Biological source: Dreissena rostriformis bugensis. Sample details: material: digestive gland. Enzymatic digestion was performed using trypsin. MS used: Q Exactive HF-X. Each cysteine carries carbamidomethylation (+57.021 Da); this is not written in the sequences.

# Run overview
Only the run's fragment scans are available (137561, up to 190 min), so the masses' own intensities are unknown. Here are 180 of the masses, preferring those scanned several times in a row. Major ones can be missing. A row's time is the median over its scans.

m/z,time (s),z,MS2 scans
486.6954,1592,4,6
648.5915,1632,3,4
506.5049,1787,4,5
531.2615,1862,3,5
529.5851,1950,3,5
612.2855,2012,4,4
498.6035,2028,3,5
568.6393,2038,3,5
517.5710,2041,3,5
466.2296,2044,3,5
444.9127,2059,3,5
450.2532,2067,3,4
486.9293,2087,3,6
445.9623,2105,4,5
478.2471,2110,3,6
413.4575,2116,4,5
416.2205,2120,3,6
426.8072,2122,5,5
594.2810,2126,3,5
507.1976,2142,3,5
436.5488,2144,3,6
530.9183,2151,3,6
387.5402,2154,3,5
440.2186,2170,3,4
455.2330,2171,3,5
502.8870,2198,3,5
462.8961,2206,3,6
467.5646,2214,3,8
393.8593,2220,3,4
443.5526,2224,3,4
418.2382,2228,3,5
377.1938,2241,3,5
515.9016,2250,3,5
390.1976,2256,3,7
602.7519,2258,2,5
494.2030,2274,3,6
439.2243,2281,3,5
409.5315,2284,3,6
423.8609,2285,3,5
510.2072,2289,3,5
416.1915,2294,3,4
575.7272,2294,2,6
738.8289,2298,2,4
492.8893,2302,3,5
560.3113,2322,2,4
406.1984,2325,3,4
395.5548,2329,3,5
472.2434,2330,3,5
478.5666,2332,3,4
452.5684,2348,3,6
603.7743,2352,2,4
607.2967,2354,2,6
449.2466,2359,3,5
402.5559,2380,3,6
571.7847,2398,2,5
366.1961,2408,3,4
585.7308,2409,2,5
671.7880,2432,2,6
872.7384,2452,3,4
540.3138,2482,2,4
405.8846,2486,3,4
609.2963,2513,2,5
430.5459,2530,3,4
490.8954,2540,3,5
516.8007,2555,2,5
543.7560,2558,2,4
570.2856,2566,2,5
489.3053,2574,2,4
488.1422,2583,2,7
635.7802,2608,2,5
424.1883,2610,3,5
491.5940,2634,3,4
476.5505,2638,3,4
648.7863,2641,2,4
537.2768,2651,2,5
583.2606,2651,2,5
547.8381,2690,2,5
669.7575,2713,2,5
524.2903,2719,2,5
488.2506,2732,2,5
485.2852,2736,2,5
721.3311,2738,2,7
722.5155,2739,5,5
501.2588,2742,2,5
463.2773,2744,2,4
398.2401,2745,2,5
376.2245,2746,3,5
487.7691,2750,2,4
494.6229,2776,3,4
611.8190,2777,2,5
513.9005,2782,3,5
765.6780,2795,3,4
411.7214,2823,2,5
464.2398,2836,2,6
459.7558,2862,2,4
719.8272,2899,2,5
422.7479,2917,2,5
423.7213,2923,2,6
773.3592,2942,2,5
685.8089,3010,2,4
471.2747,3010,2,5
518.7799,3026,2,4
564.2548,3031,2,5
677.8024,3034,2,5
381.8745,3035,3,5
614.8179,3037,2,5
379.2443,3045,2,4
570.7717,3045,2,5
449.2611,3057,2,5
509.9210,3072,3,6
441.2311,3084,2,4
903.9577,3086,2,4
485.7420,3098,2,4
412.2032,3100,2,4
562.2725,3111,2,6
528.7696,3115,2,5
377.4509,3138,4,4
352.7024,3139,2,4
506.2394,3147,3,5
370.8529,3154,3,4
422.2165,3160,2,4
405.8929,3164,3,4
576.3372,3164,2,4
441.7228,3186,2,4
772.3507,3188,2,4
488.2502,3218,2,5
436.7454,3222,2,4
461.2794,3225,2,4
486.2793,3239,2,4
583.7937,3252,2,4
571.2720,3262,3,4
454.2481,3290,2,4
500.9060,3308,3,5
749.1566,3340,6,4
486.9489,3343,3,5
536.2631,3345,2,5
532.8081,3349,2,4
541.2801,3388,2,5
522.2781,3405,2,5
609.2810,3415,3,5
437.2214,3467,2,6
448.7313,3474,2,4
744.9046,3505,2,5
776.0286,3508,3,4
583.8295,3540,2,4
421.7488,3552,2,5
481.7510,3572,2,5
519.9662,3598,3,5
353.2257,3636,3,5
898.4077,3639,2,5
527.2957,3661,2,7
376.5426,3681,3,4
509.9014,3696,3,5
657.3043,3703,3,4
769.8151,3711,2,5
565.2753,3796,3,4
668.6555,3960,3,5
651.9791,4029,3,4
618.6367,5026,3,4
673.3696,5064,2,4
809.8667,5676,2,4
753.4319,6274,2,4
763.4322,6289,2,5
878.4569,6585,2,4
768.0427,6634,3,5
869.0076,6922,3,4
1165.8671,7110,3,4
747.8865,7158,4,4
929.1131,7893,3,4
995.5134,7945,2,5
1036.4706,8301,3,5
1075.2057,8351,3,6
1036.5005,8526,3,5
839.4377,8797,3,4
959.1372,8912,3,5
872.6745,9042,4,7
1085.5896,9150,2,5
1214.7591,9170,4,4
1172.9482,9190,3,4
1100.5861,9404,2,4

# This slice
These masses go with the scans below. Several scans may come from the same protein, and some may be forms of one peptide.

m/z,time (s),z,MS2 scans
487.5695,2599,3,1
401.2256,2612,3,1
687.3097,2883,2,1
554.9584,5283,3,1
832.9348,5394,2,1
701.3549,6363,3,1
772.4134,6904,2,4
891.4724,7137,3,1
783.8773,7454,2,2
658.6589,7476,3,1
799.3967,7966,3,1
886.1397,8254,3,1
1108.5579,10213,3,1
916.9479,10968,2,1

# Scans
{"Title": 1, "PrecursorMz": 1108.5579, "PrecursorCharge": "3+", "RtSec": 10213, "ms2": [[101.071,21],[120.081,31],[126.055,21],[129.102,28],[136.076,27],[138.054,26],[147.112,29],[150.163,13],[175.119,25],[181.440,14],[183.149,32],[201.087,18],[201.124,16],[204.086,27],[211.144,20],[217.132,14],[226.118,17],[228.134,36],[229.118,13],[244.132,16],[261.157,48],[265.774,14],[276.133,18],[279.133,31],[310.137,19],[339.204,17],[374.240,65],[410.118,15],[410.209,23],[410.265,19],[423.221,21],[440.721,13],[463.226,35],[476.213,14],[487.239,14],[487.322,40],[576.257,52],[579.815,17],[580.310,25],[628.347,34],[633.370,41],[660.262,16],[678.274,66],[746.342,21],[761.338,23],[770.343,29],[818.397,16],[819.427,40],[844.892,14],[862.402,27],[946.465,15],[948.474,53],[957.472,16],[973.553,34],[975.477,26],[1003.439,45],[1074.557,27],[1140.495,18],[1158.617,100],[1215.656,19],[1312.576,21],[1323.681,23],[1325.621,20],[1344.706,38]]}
Peaks accounted for:
147.112 y1
261.157 y2
374.240 y3
487.322 y4
973.553 y8
1215.656 y10
1344.706 y11
276.133 b3
476.213 b5
678.274 b7
1140.495 b12
129.102 y1-H2O
244.132 y2-NH3
660.262 b7-H2O
310.137 internal DPP
463.226 internal PPGPN
101.071 imm(Q)
120.081 imm(F)
Shortlist:
#1 FGAAESDPPGPNPSNTIVQVEEINMQIILNK via the M+1 peak - 80%
#2 FGAAESDPPGPNPSN(deam)TIVQVEEINMQIILNK - 5%
From: Eukaryotic translation initiation factor 3 subunit G (DPMN_152219, A0A9D4J7Q0, Dreissena polymorpha)

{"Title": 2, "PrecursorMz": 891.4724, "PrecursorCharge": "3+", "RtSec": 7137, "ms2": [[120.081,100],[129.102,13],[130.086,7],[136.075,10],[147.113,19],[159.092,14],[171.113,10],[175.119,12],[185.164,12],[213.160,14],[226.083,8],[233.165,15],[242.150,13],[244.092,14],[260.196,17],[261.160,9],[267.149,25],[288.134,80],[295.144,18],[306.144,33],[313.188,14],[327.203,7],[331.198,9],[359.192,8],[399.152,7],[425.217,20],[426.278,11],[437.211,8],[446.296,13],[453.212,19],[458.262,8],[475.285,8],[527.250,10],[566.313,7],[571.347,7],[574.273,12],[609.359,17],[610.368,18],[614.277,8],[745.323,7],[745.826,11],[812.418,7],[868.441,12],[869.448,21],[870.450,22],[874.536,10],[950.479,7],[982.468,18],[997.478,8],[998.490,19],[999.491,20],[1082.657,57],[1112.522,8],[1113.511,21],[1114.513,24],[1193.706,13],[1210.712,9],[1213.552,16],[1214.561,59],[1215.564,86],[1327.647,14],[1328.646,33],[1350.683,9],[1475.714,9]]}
Peaks accounted for:
147.113 y1
260.196 y2
475.285 y4
1350.683 y11
982.468 y17++
171.113 b2
242.150 b3
313.188 b4
426.278 b5
129.102 y1-H2O
130.086 y1-NH3
458.262 y4-NH3
571.347 y5-NH3
950.479 y17-CH4SO++
609.359 b13-H2O++
399.152 internal PDAD
614.277 internal PDADKS
120.081 imm(F)
Shortlist:
#1 AVAALLAVPDADKSPQM(ox)NEFLSQIK - 90%
From: TATA-binding protein interacting (TIP20) domain-containing protein (DPMN_021261, A0A9D4SBN0, Dreissena polymorpha)
Apparently also in the isolation window: GTFFITDEGSDYSVIK (2+), giving b3 306.144, y4 446.296, b4 453.212, y8 868.441, y9 997.478, y11 1213.552

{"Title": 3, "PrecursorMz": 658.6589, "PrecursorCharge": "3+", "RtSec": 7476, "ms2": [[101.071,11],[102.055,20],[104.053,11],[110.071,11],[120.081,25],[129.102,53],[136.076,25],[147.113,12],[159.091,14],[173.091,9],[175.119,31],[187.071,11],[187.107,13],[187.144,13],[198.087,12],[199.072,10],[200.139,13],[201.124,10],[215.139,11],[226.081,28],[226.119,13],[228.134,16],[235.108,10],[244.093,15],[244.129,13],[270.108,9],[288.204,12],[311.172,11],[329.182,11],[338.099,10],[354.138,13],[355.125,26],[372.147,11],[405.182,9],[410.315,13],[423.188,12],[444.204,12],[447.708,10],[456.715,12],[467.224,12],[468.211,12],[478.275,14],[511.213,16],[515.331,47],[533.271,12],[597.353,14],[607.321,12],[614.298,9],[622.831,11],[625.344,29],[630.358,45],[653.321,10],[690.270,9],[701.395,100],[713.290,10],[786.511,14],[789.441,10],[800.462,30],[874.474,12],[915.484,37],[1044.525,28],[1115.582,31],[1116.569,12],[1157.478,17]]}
Peaks accounted for:
175.119 y1
288.204 y2
515.331 y4
630.358 y5
701.395 y6
800.462 y7
915.484 y8
1044.525 y9
1115.582 y10
372.147 b3
226.081 b2-NH3
354.138 b3-H2O
355.125 b3-NH3
467.224 b4-H2O
468.211 b4-NH3
713.290 b6-H2O
456.715 b8-H2O++
1157.478 b10-NH3
101.071 a1
187.071 internal AD
200.139 internal KA
228.134 internal QV
244.093 internal NE
244.129 internal DK
311.172 internal KAE-H2O
329.182 internal KAE
102.055 imm(E)
104.053 imm(M)
Shortlist:
#1 QNELMDKAEDVADQVLR - 99%
From: Surfeit locus protein 4 (DPMN_049059, A0A9D4DCS6, Dreissena polymorpha)

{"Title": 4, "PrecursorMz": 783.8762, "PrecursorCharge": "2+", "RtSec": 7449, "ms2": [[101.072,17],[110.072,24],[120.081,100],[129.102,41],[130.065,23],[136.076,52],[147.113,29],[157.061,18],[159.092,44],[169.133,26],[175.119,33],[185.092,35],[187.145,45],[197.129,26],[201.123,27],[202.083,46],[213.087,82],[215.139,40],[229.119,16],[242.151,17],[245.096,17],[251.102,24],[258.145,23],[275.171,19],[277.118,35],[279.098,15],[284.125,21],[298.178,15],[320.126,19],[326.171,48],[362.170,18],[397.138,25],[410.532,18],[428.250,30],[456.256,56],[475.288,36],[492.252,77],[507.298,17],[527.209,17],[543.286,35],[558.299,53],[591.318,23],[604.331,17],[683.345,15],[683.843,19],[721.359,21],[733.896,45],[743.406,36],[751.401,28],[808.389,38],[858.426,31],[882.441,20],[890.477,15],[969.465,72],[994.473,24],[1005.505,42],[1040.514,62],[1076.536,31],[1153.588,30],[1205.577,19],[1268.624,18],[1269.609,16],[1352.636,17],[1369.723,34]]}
Peaks accounted for:
147.113 y1
275.171 y2
475.288 y4
604.331 y5
751.401 y6
882.441 y7
969.465 y8
1040.514 y9
1153.588 y10
1268.624 y11
683.345 y12++
202.083 b2
129.102 y1-H2O
258.145 y2-NH3
397.138 b4-NH3
326.171 internal PDL
101.072 imm(Q)
120.081 imm(F)
683.843 y12++ isotope
Shortlist:
#1 SNPDLASMFESIQK - 99%
From: TATA-binding protein interacting (TIP20) domain-containing protein (DPMN_021261, A0A9D4SBN0, Dreissena polymorpha)

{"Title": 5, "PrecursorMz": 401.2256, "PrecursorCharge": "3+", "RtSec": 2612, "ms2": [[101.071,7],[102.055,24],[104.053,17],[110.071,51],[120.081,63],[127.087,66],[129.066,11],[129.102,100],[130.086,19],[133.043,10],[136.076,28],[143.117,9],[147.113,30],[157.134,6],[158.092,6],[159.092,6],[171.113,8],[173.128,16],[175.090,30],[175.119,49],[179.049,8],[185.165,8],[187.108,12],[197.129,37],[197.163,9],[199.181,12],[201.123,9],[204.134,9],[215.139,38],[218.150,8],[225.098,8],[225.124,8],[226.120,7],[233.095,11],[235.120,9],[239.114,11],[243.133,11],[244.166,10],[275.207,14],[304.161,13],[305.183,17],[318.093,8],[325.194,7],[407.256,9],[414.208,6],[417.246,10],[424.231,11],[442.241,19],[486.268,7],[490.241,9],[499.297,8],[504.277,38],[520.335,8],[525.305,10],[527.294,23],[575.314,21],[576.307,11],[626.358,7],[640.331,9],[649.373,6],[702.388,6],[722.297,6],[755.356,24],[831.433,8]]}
Peaks accounted for:
147.113 y1
204.134 y2
305.183 y3
442.241 y4
702.388 y6
831.433 y7
129.102 y1-H2O
130.086 y1-NH3
187.108 y2-NH3
424.231 y4-H2O
102.055 imm(E)
110.071 imm(H)
120.081 imm(F)
Shortlist:
#1 KIEEFIHTGK - 99%
From: DNA polymerase (DPMN_029946, A0A9D4M004, Dreissena polymorpha)
Apparently also in the isolation window: RHIIESCEASLER (4+), giving y1 175.119, y2 304.161, y3 417.246, y4 504.277, b4 520.335, y5 575.314, b5 649.373

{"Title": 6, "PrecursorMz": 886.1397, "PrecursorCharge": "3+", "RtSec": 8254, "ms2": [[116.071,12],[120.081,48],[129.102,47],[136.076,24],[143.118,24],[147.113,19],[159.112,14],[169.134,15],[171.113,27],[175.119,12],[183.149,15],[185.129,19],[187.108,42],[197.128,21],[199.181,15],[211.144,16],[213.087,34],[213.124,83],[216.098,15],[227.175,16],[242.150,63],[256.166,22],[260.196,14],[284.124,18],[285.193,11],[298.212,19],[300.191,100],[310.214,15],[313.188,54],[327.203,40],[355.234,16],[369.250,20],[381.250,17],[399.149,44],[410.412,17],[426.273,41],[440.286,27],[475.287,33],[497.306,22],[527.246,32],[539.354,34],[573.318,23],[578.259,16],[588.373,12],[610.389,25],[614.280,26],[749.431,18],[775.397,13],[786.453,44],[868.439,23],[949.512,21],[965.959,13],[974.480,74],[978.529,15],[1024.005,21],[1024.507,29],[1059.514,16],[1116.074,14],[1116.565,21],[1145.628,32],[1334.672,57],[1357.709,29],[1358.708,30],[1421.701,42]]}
Against scan 2, the neutral mass is about 16.00 Da lighter. Recurring here: scan 2's b2, b3, b4, b5, y1, y2 and y4. Shifted by that mass, divided by the ion's charge: that scan's y11 to 1334.672, y17++ to 974.480.
Peaks accounted for:
147.113 y1
260.196 y2
475.287 y4
588.373 y5
978.529 y8
1334.672 y11
1421.701 y12
775.397 y13++
868.439 y15++
974.480 y17++
1024.005 y18++
1059.514 y19++
1116.074 y20++
171.113 b2
242.150 b3
313.188 b4
426.273 b5
539.354 b6
610.389 b7
129.102 y1-H2O
965.959 y17-NH3++
143.118 a2
285.193 a4
256.166 internal AAL
284.124 internal PDA
298.212 internal ALL
355.234 internal VAAL
369.250 internal AALL
381.250 internal LAVP
399.149 internal PDAD
527.246 internal PDADK
614.280 internal PDADKS
120.081 imm(F)
1024.507 y18++ isotope
Shortlist:
#1 AVAALLAVPDADKSPQMNEFLSQIK - 99%
From: TATA-binding protein interacting (TIP20) domain-containing protein (DPMN_021261, A0A9D4SBN0, Dreissena polymorpha)

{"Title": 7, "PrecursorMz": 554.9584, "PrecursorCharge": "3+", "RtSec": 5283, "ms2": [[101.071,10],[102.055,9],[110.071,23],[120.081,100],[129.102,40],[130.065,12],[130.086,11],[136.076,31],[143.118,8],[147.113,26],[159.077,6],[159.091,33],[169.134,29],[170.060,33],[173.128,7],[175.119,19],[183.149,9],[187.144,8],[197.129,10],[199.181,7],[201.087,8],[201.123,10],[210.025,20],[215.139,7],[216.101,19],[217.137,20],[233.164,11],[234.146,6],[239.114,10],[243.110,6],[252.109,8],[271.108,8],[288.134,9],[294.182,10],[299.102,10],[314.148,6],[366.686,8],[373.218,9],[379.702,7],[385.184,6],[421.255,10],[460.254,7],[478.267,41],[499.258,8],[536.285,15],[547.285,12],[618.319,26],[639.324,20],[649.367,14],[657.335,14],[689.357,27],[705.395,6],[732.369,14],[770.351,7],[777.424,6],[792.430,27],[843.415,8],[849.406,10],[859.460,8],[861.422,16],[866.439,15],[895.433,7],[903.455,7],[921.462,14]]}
Peaks accounted for:
147.113 y1
234.146 y2
547.285 y5
618.319 y6
689.357 y7
859.460 y9
239.114 b2
657.335 b6
861.422 b8
129.102 y1-H2O
130.086 y1-NH3
639.324 b6-H2O
843.415 b8-H2O
314.148 internal ANQ
385.184 internal AANQ
101.071 imm(Q)
110.071 imm(H)
120.081 imm(F)
Shortlist:
#1 HTFLGTFGLAANQASK - 99%
From: Uncharacterized protein (DPMN_024250, A0A9D4LML7, Dreissena polymorpha)

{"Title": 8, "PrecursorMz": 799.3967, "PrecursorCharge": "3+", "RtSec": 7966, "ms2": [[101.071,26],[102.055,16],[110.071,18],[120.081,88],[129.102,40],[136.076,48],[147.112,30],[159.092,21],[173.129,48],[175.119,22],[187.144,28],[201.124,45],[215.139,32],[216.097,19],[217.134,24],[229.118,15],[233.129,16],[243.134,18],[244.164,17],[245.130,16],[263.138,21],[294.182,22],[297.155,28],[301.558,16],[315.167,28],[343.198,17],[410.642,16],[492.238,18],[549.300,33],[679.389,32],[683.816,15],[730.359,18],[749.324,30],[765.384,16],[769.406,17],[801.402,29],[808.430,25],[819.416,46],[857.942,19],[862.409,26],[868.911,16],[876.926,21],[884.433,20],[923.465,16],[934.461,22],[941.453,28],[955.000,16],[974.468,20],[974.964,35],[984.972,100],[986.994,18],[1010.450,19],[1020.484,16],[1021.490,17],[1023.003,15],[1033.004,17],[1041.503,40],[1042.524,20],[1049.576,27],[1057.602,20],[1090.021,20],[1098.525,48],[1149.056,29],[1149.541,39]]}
Peaks accounted for:
263.138 y2
679.389 y5
808.430 y6
1049.576 y8
819.416 y13++
876.926 y14++
941.453 y15++
984.972 y16++
1041.503 y17++
1098.525 y18++
1149.056 y19++
201.124 b2
315.167 b3
245.130 y2-H2O
1033.004 y17-NH3++
1090.021 y18-NH3++
297.155 b3-H2O
173.129 a2
215.139 internal EL-CO
216.097 internal TN
229.118 internal DL
243.134 internal EL
101.071 imm(Q)
102.055 imm(E)
120.081 imm(F)
Shortlist:
#1 VTNLSEDTRESDLQELFRPF - 99%
From: Eukaryotic translation initiation factor 3 subunit G (DPMN_152219, A0A9D4J7Q0, Dreissena polymorpha)

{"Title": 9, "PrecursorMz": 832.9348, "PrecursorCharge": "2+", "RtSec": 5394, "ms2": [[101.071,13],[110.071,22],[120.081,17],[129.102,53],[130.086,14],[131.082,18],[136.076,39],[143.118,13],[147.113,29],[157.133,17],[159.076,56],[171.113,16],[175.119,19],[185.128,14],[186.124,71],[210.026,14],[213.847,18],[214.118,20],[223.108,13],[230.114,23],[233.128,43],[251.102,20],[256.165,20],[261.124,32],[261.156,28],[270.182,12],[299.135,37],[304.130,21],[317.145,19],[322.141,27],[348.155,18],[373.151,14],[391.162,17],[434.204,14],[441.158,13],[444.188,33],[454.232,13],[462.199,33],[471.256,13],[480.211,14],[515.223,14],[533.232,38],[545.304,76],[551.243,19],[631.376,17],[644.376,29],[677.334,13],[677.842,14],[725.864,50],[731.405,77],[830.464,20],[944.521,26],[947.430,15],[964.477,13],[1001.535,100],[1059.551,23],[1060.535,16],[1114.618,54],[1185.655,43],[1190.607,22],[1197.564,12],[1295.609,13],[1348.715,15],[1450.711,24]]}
Peaks accounted for:
147.113 y1
261.156 y2
545.304 y5
644.376 y6
731.405 y7
830.464 y8
944.521 y9
1001.535 y10
1114.618 y11
1185.655 y12
1348.715 y13
159.076 b2
230.114 b3
317.145 b4
480.211 b5
551.243 b6
129.102 y1-H2O
130.086 y1-NH3
471.256 y4-NH3
299.135 b4-H2O
462.199 b5-H2O
533.232 b6-H2O
131.082 a2
143.118 internal LG-CO
157.133 internal AL-CO
171.113 internal LG
185.128 internal AL
186.124 internal NV-CO
214.118 internal NV
223.108 internal SY-CO
251.102 internal SY
304.130 internal ASY-H2O
322.141 internal ASY
136.076 imm(Y)
Shortlist:
#1 SAASYALGNVSVGNLNK - 99%
From: TATA-binding protein interacting (TIP20) domain-containing protein (DPMN_021261, A0A9D4SBN0, Dreissena polymorpha)

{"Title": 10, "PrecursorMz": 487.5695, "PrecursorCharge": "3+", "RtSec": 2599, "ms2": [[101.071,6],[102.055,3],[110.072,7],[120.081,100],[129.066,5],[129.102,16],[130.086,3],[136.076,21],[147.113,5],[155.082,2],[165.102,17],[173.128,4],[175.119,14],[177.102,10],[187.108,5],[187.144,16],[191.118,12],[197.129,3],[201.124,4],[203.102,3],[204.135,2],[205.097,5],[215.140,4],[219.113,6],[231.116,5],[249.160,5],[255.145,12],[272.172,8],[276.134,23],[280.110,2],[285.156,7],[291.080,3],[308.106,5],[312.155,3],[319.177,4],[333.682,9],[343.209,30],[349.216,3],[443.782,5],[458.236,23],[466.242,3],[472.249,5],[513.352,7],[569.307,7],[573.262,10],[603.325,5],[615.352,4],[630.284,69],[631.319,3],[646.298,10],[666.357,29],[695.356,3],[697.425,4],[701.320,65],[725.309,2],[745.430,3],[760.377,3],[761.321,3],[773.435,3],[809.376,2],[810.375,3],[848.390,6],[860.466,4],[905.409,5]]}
Peaks accounted for: no assignments
Shortlist: unidentified

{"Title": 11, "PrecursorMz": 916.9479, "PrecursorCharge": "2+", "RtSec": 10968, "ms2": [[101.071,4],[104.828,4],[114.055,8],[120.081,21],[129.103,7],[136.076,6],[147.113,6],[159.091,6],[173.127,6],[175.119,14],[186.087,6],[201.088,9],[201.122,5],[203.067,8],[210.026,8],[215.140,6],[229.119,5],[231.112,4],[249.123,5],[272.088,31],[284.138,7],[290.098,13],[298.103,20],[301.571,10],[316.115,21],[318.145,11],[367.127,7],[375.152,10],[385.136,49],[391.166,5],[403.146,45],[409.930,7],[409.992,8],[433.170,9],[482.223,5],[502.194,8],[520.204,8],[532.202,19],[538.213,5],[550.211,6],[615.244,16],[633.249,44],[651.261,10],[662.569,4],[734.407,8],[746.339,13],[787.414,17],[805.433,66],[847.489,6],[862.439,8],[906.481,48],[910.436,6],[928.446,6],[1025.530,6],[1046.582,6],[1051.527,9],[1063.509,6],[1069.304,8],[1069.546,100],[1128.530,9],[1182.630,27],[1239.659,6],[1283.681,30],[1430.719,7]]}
Peaks accounted for:
175.119 y1
805.433 y6
906.481 y7
1069.546 y8
1182.630 y9
1283.681 y10
114.055 b1
201.088 b2
316.115 b3
403.146 b4
550.211 b5
651.261 b6
787.414 y6-H2O
1051.527 y8-H2O
298.103 b3-H2O
385.136 b4-H2O
532.202 b5-H2O
633.249 b6-H2O
746.339 b7-H2O
375.152 a4
203.067 internal SD
215.140 internal TI
231.112 internal FT-H2O
249.123 internal FT
272.088 internal SDS-H2O
284.138 internal PW
290.098 internal SDS
120.081 imm(F)
136.076 imm(Y)
159.091 imm(W)
Shortlist:
#1 (ac)-ASDSFTIYTPWSFIR - 99%
From: Uncharacterized protein (DPMN_068211, A0A9D4BU41, Dreissena polymorpha)

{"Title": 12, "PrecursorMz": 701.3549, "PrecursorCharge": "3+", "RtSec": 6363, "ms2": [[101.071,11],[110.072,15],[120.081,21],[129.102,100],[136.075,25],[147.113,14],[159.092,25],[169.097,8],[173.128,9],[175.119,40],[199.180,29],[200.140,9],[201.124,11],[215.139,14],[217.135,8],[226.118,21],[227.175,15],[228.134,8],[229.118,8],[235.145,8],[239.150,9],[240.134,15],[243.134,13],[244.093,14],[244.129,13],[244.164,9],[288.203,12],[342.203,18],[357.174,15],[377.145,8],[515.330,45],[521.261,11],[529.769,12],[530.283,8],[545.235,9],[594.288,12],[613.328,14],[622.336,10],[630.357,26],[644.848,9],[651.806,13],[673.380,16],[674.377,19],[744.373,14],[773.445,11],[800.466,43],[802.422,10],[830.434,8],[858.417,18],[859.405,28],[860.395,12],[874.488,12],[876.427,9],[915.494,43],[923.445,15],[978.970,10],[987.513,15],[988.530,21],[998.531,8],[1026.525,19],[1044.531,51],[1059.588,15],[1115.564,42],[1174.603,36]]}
Compared with scan 3, the neutral mass is about 128.09 Da heavier. Recurring here: scan 3's y1, y2, y4, y5, y7, y8, y9 and y10.
Peaks accounted for:
175.119 y1
288.203 y2
515.330 y4
630.357 y5
800.466 y7
915.494 y8
1044.531 y9
1115.564 y10
622.336 y11++
923.445 y16++
613.328 b5
744.373 b6
859.405 b7
529.769 b9++
594.288 b10++
651.806 b11++
1026.525 y9-H2O
978.970 y17-NH3++
239.150 b2-H2O
240.134 b2-NH3
120.081 b2-H2O++
521.261 b9-NH3++
200.140 internal KA
215.139 internal EL-CO
228.134 internal QV
243.134 internal EL
244.093 internal NE
244.129 internal DK
357.174 internal NEL
101.071 imm(Q)
Shortlist:
#1 KQNELMDKAEDVADQVLR - 99%
From: Surfeit locus protein 4 (DPMN_049059, A0A9D4DCS6, Dreissena polymorpha)

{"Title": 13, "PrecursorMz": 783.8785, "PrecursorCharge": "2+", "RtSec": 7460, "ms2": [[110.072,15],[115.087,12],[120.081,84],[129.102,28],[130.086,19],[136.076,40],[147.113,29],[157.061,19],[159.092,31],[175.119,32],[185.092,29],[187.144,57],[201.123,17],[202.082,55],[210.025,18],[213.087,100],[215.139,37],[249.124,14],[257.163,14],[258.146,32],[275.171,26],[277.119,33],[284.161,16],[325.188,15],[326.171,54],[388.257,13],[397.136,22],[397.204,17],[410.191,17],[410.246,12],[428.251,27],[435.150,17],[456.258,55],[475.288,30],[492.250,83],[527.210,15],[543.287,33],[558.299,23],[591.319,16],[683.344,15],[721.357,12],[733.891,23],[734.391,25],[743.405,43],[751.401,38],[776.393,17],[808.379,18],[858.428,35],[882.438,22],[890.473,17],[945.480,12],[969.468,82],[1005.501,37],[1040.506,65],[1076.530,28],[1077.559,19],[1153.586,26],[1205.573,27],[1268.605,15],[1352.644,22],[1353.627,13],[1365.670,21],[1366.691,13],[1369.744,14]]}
Same precursor as scan 4 and at about the same time. Recurring here: scan 4's y4, y6, y7, y8, y9, y10, y11 and y12++.
Peaks accounted for:
147.113 y1
275.171 y2
388.257 y3
475.288 y4
751.401 y6
882.438 y7
969.468 y8
1040.506 y9
1153.586 y10
1268.605 y11
1365.670 y12
683.344 y12++
202.082 b2
129.102 y1-H2O
130.086 y1-NH3
257.163 y2-H2O
258.146 y2-NH3
397.136 b4-NH3
326.171 internal PDL
120.081 imm(F)
Shortlist:
#1 SNPDLASMFESIQK - 99%
From: TATA-binding protein interacting (TIP20) domain-containing protein (DPMN_021261, A0A9D4SBN0, Dreissena polymorpha)

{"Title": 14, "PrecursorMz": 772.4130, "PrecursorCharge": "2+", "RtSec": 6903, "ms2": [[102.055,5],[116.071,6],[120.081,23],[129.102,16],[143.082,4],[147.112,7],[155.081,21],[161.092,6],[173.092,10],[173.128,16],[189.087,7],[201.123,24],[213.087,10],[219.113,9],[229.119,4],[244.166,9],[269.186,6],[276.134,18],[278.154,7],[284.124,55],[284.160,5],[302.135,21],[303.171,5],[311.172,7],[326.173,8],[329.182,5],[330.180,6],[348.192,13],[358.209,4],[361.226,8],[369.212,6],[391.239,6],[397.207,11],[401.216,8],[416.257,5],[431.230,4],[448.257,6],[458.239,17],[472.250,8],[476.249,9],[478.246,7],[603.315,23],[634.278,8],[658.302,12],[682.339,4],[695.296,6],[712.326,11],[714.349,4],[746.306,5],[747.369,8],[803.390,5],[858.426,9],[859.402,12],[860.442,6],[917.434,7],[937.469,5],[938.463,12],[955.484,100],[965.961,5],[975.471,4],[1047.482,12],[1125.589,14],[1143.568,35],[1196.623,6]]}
Peaks accounted for:
147.112 y1
244.166 y2
358.209 y3
472.250 y4
858.426 y8
955.484 y9
478.246 y9++
1125.589 y11
1196.623 y12
201.123 b2
348.192 b3
476.249 b5
129.102 y1-H2O
937.469 y9-H2O
938.463 y9-NH3
330.180 b3-H2O
401.216 b4-H2O
458.239 b5-H2O
173.128 a2
448.257 a5
276.134 internal FAG
102.055 imm(E)
120.081 imm(F)
Shortlist:
#1 SLFAGLPSLGENNPK - 99%
From: Surfeit locus protein 4 (DPMN_049059, A0A9D4DCS6, Dreissena polymorpha)

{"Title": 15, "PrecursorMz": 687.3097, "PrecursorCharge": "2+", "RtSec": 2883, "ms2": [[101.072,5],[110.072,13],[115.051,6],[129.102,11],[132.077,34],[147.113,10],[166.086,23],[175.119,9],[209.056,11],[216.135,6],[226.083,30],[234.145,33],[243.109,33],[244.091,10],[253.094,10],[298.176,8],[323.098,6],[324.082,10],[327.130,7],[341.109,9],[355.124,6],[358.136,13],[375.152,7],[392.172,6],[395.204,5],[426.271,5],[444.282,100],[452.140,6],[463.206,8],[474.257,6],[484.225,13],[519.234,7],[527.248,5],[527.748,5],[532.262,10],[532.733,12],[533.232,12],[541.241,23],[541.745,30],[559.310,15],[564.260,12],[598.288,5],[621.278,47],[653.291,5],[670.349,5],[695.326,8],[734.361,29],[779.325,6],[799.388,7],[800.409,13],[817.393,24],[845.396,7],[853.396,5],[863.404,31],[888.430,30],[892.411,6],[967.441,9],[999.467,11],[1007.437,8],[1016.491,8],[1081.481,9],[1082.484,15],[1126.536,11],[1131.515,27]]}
Peaks accounted for:
147.113 y1
234.145 y2
444.282 y4
559.310 y5
817.393 y7
888.430 y8
1016.491 y9
1131.515 y10
243.109 b2
358.136 b3
129.102 y1-H2O
216.135 y2-H2O
426.271 y4-H2O
799.388 y7-H2O
999.467 y9-NH3
226.083 b2-NH3
341.109 b3-NH3
244.091 internal QD
298.176 internal PLS
101.072 imm(Q)
Shortlist:
#1 NQDQAEEDPLSK - 99%
From: Eukaryotic translation initiation factor 3 subunit G (DPMN_152219, A0A9D4J7Q0, Dreissena polymorpha)
Apparently also in the isolation window: TGVHHYTGNNIELGTACGR (3+), giving y1 175.119, y3 392.172, b4 395.204, y4 463.206, b5 532.262, y5 564.260, y6 621.278, b6 695.326, y7 734.361, b8 853.396, y8 863.404, b9 967.441, b10 1081.481

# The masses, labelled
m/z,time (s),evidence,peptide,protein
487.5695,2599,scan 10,unlabelled,-
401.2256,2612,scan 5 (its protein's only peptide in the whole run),KIEEFIHTGK,DNA polymerase (A0A9D4M004) (rests on one peptide)
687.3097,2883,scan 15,NQDQAEEDPLSK,Eukaryotic translation initiation factor 3 subunit G (A0A9D4J7Q0)
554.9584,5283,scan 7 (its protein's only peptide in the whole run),HTFLGTFGLAANQASK,Uncharacterized protein (A0A9D4LML7) (rests on one peptide)
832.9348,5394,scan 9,SAASYALGNVSVGNLNK,TATA-binding protein interacting (TIP20) domain-containing protein (A0A9D4SBN0)
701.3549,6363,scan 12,KQNELMDKAEDVADQVLR,Surfeit locus protein 4 (A0A9D4DCS6)
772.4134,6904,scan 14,SLFAGLPSLGENNPK,Surfeit locus protein 4 (A0A9D4DCS6)
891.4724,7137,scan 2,AVAALLAVPDADKSPQM(ox)NEFLSQIK,TATA-binding protein interacting (TIP20) domain-containing protein (A0A9D4SBN0)
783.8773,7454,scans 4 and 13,SNPDLASMFESIQK,TATA-binding protein interacting (TIP20) domain-containing protein (A0A9D4SBN0)
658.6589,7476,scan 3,QNELMDKAEDVADQVLR,Surfeit locus protein 4 (A0A9D4DCS6)
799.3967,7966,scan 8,VTNLSEDTRESDLQELFRPF,Eukaryotic translation initiation factor 3 subunit G (A0A9D4J7Q0)
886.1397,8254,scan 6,AVAALLAVPDADKSPQMNEFLSQIK,TATA-binding protein interacting (TIP20) domain-containing protein (A0A9D4SBN0)
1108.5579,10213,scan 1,FGAAESDPPGPNPSNTIVQVEEINMQIILNK via the M+1 peak (uncertain),Eukaryotic translation initiation factor 3 subunit G (A0A9D4J7Q0)
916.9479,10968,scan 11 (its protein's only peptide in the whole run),(ac)-ASDSFTIYTPWSFIR,Uncharacterized protein (A0A9D4BU41) (rests on one peptide)

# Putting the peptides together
- Scans 1, 8 and 15: 3 peptides of Eukaryotic translation initiation factor 3 subunit G (DPMN_152219, A0A9D4J7Q0, Dreissena polymorpha). These scans cover residues 78-108, 112-123 and 297-316 of its 375 residues.
- Scans 2, 4, 6, 9 and 13: 3 peptides of TATA-binding protein interacting (TIP20) domain-containing protein (DPMN_021261, A0A9D4SBN0, Dreissena polymorpha). These scans cover residues 152-168 and 462-500 of its 515 residues.
- Scans 3, 12 and 14: 3 peptides of Surfeit locus protein 4 (DPMN_049059, A0A9D4DCS6, Dreissena polymorpha). These scans cover residues 3-20 and 141-155 of its 270 residues.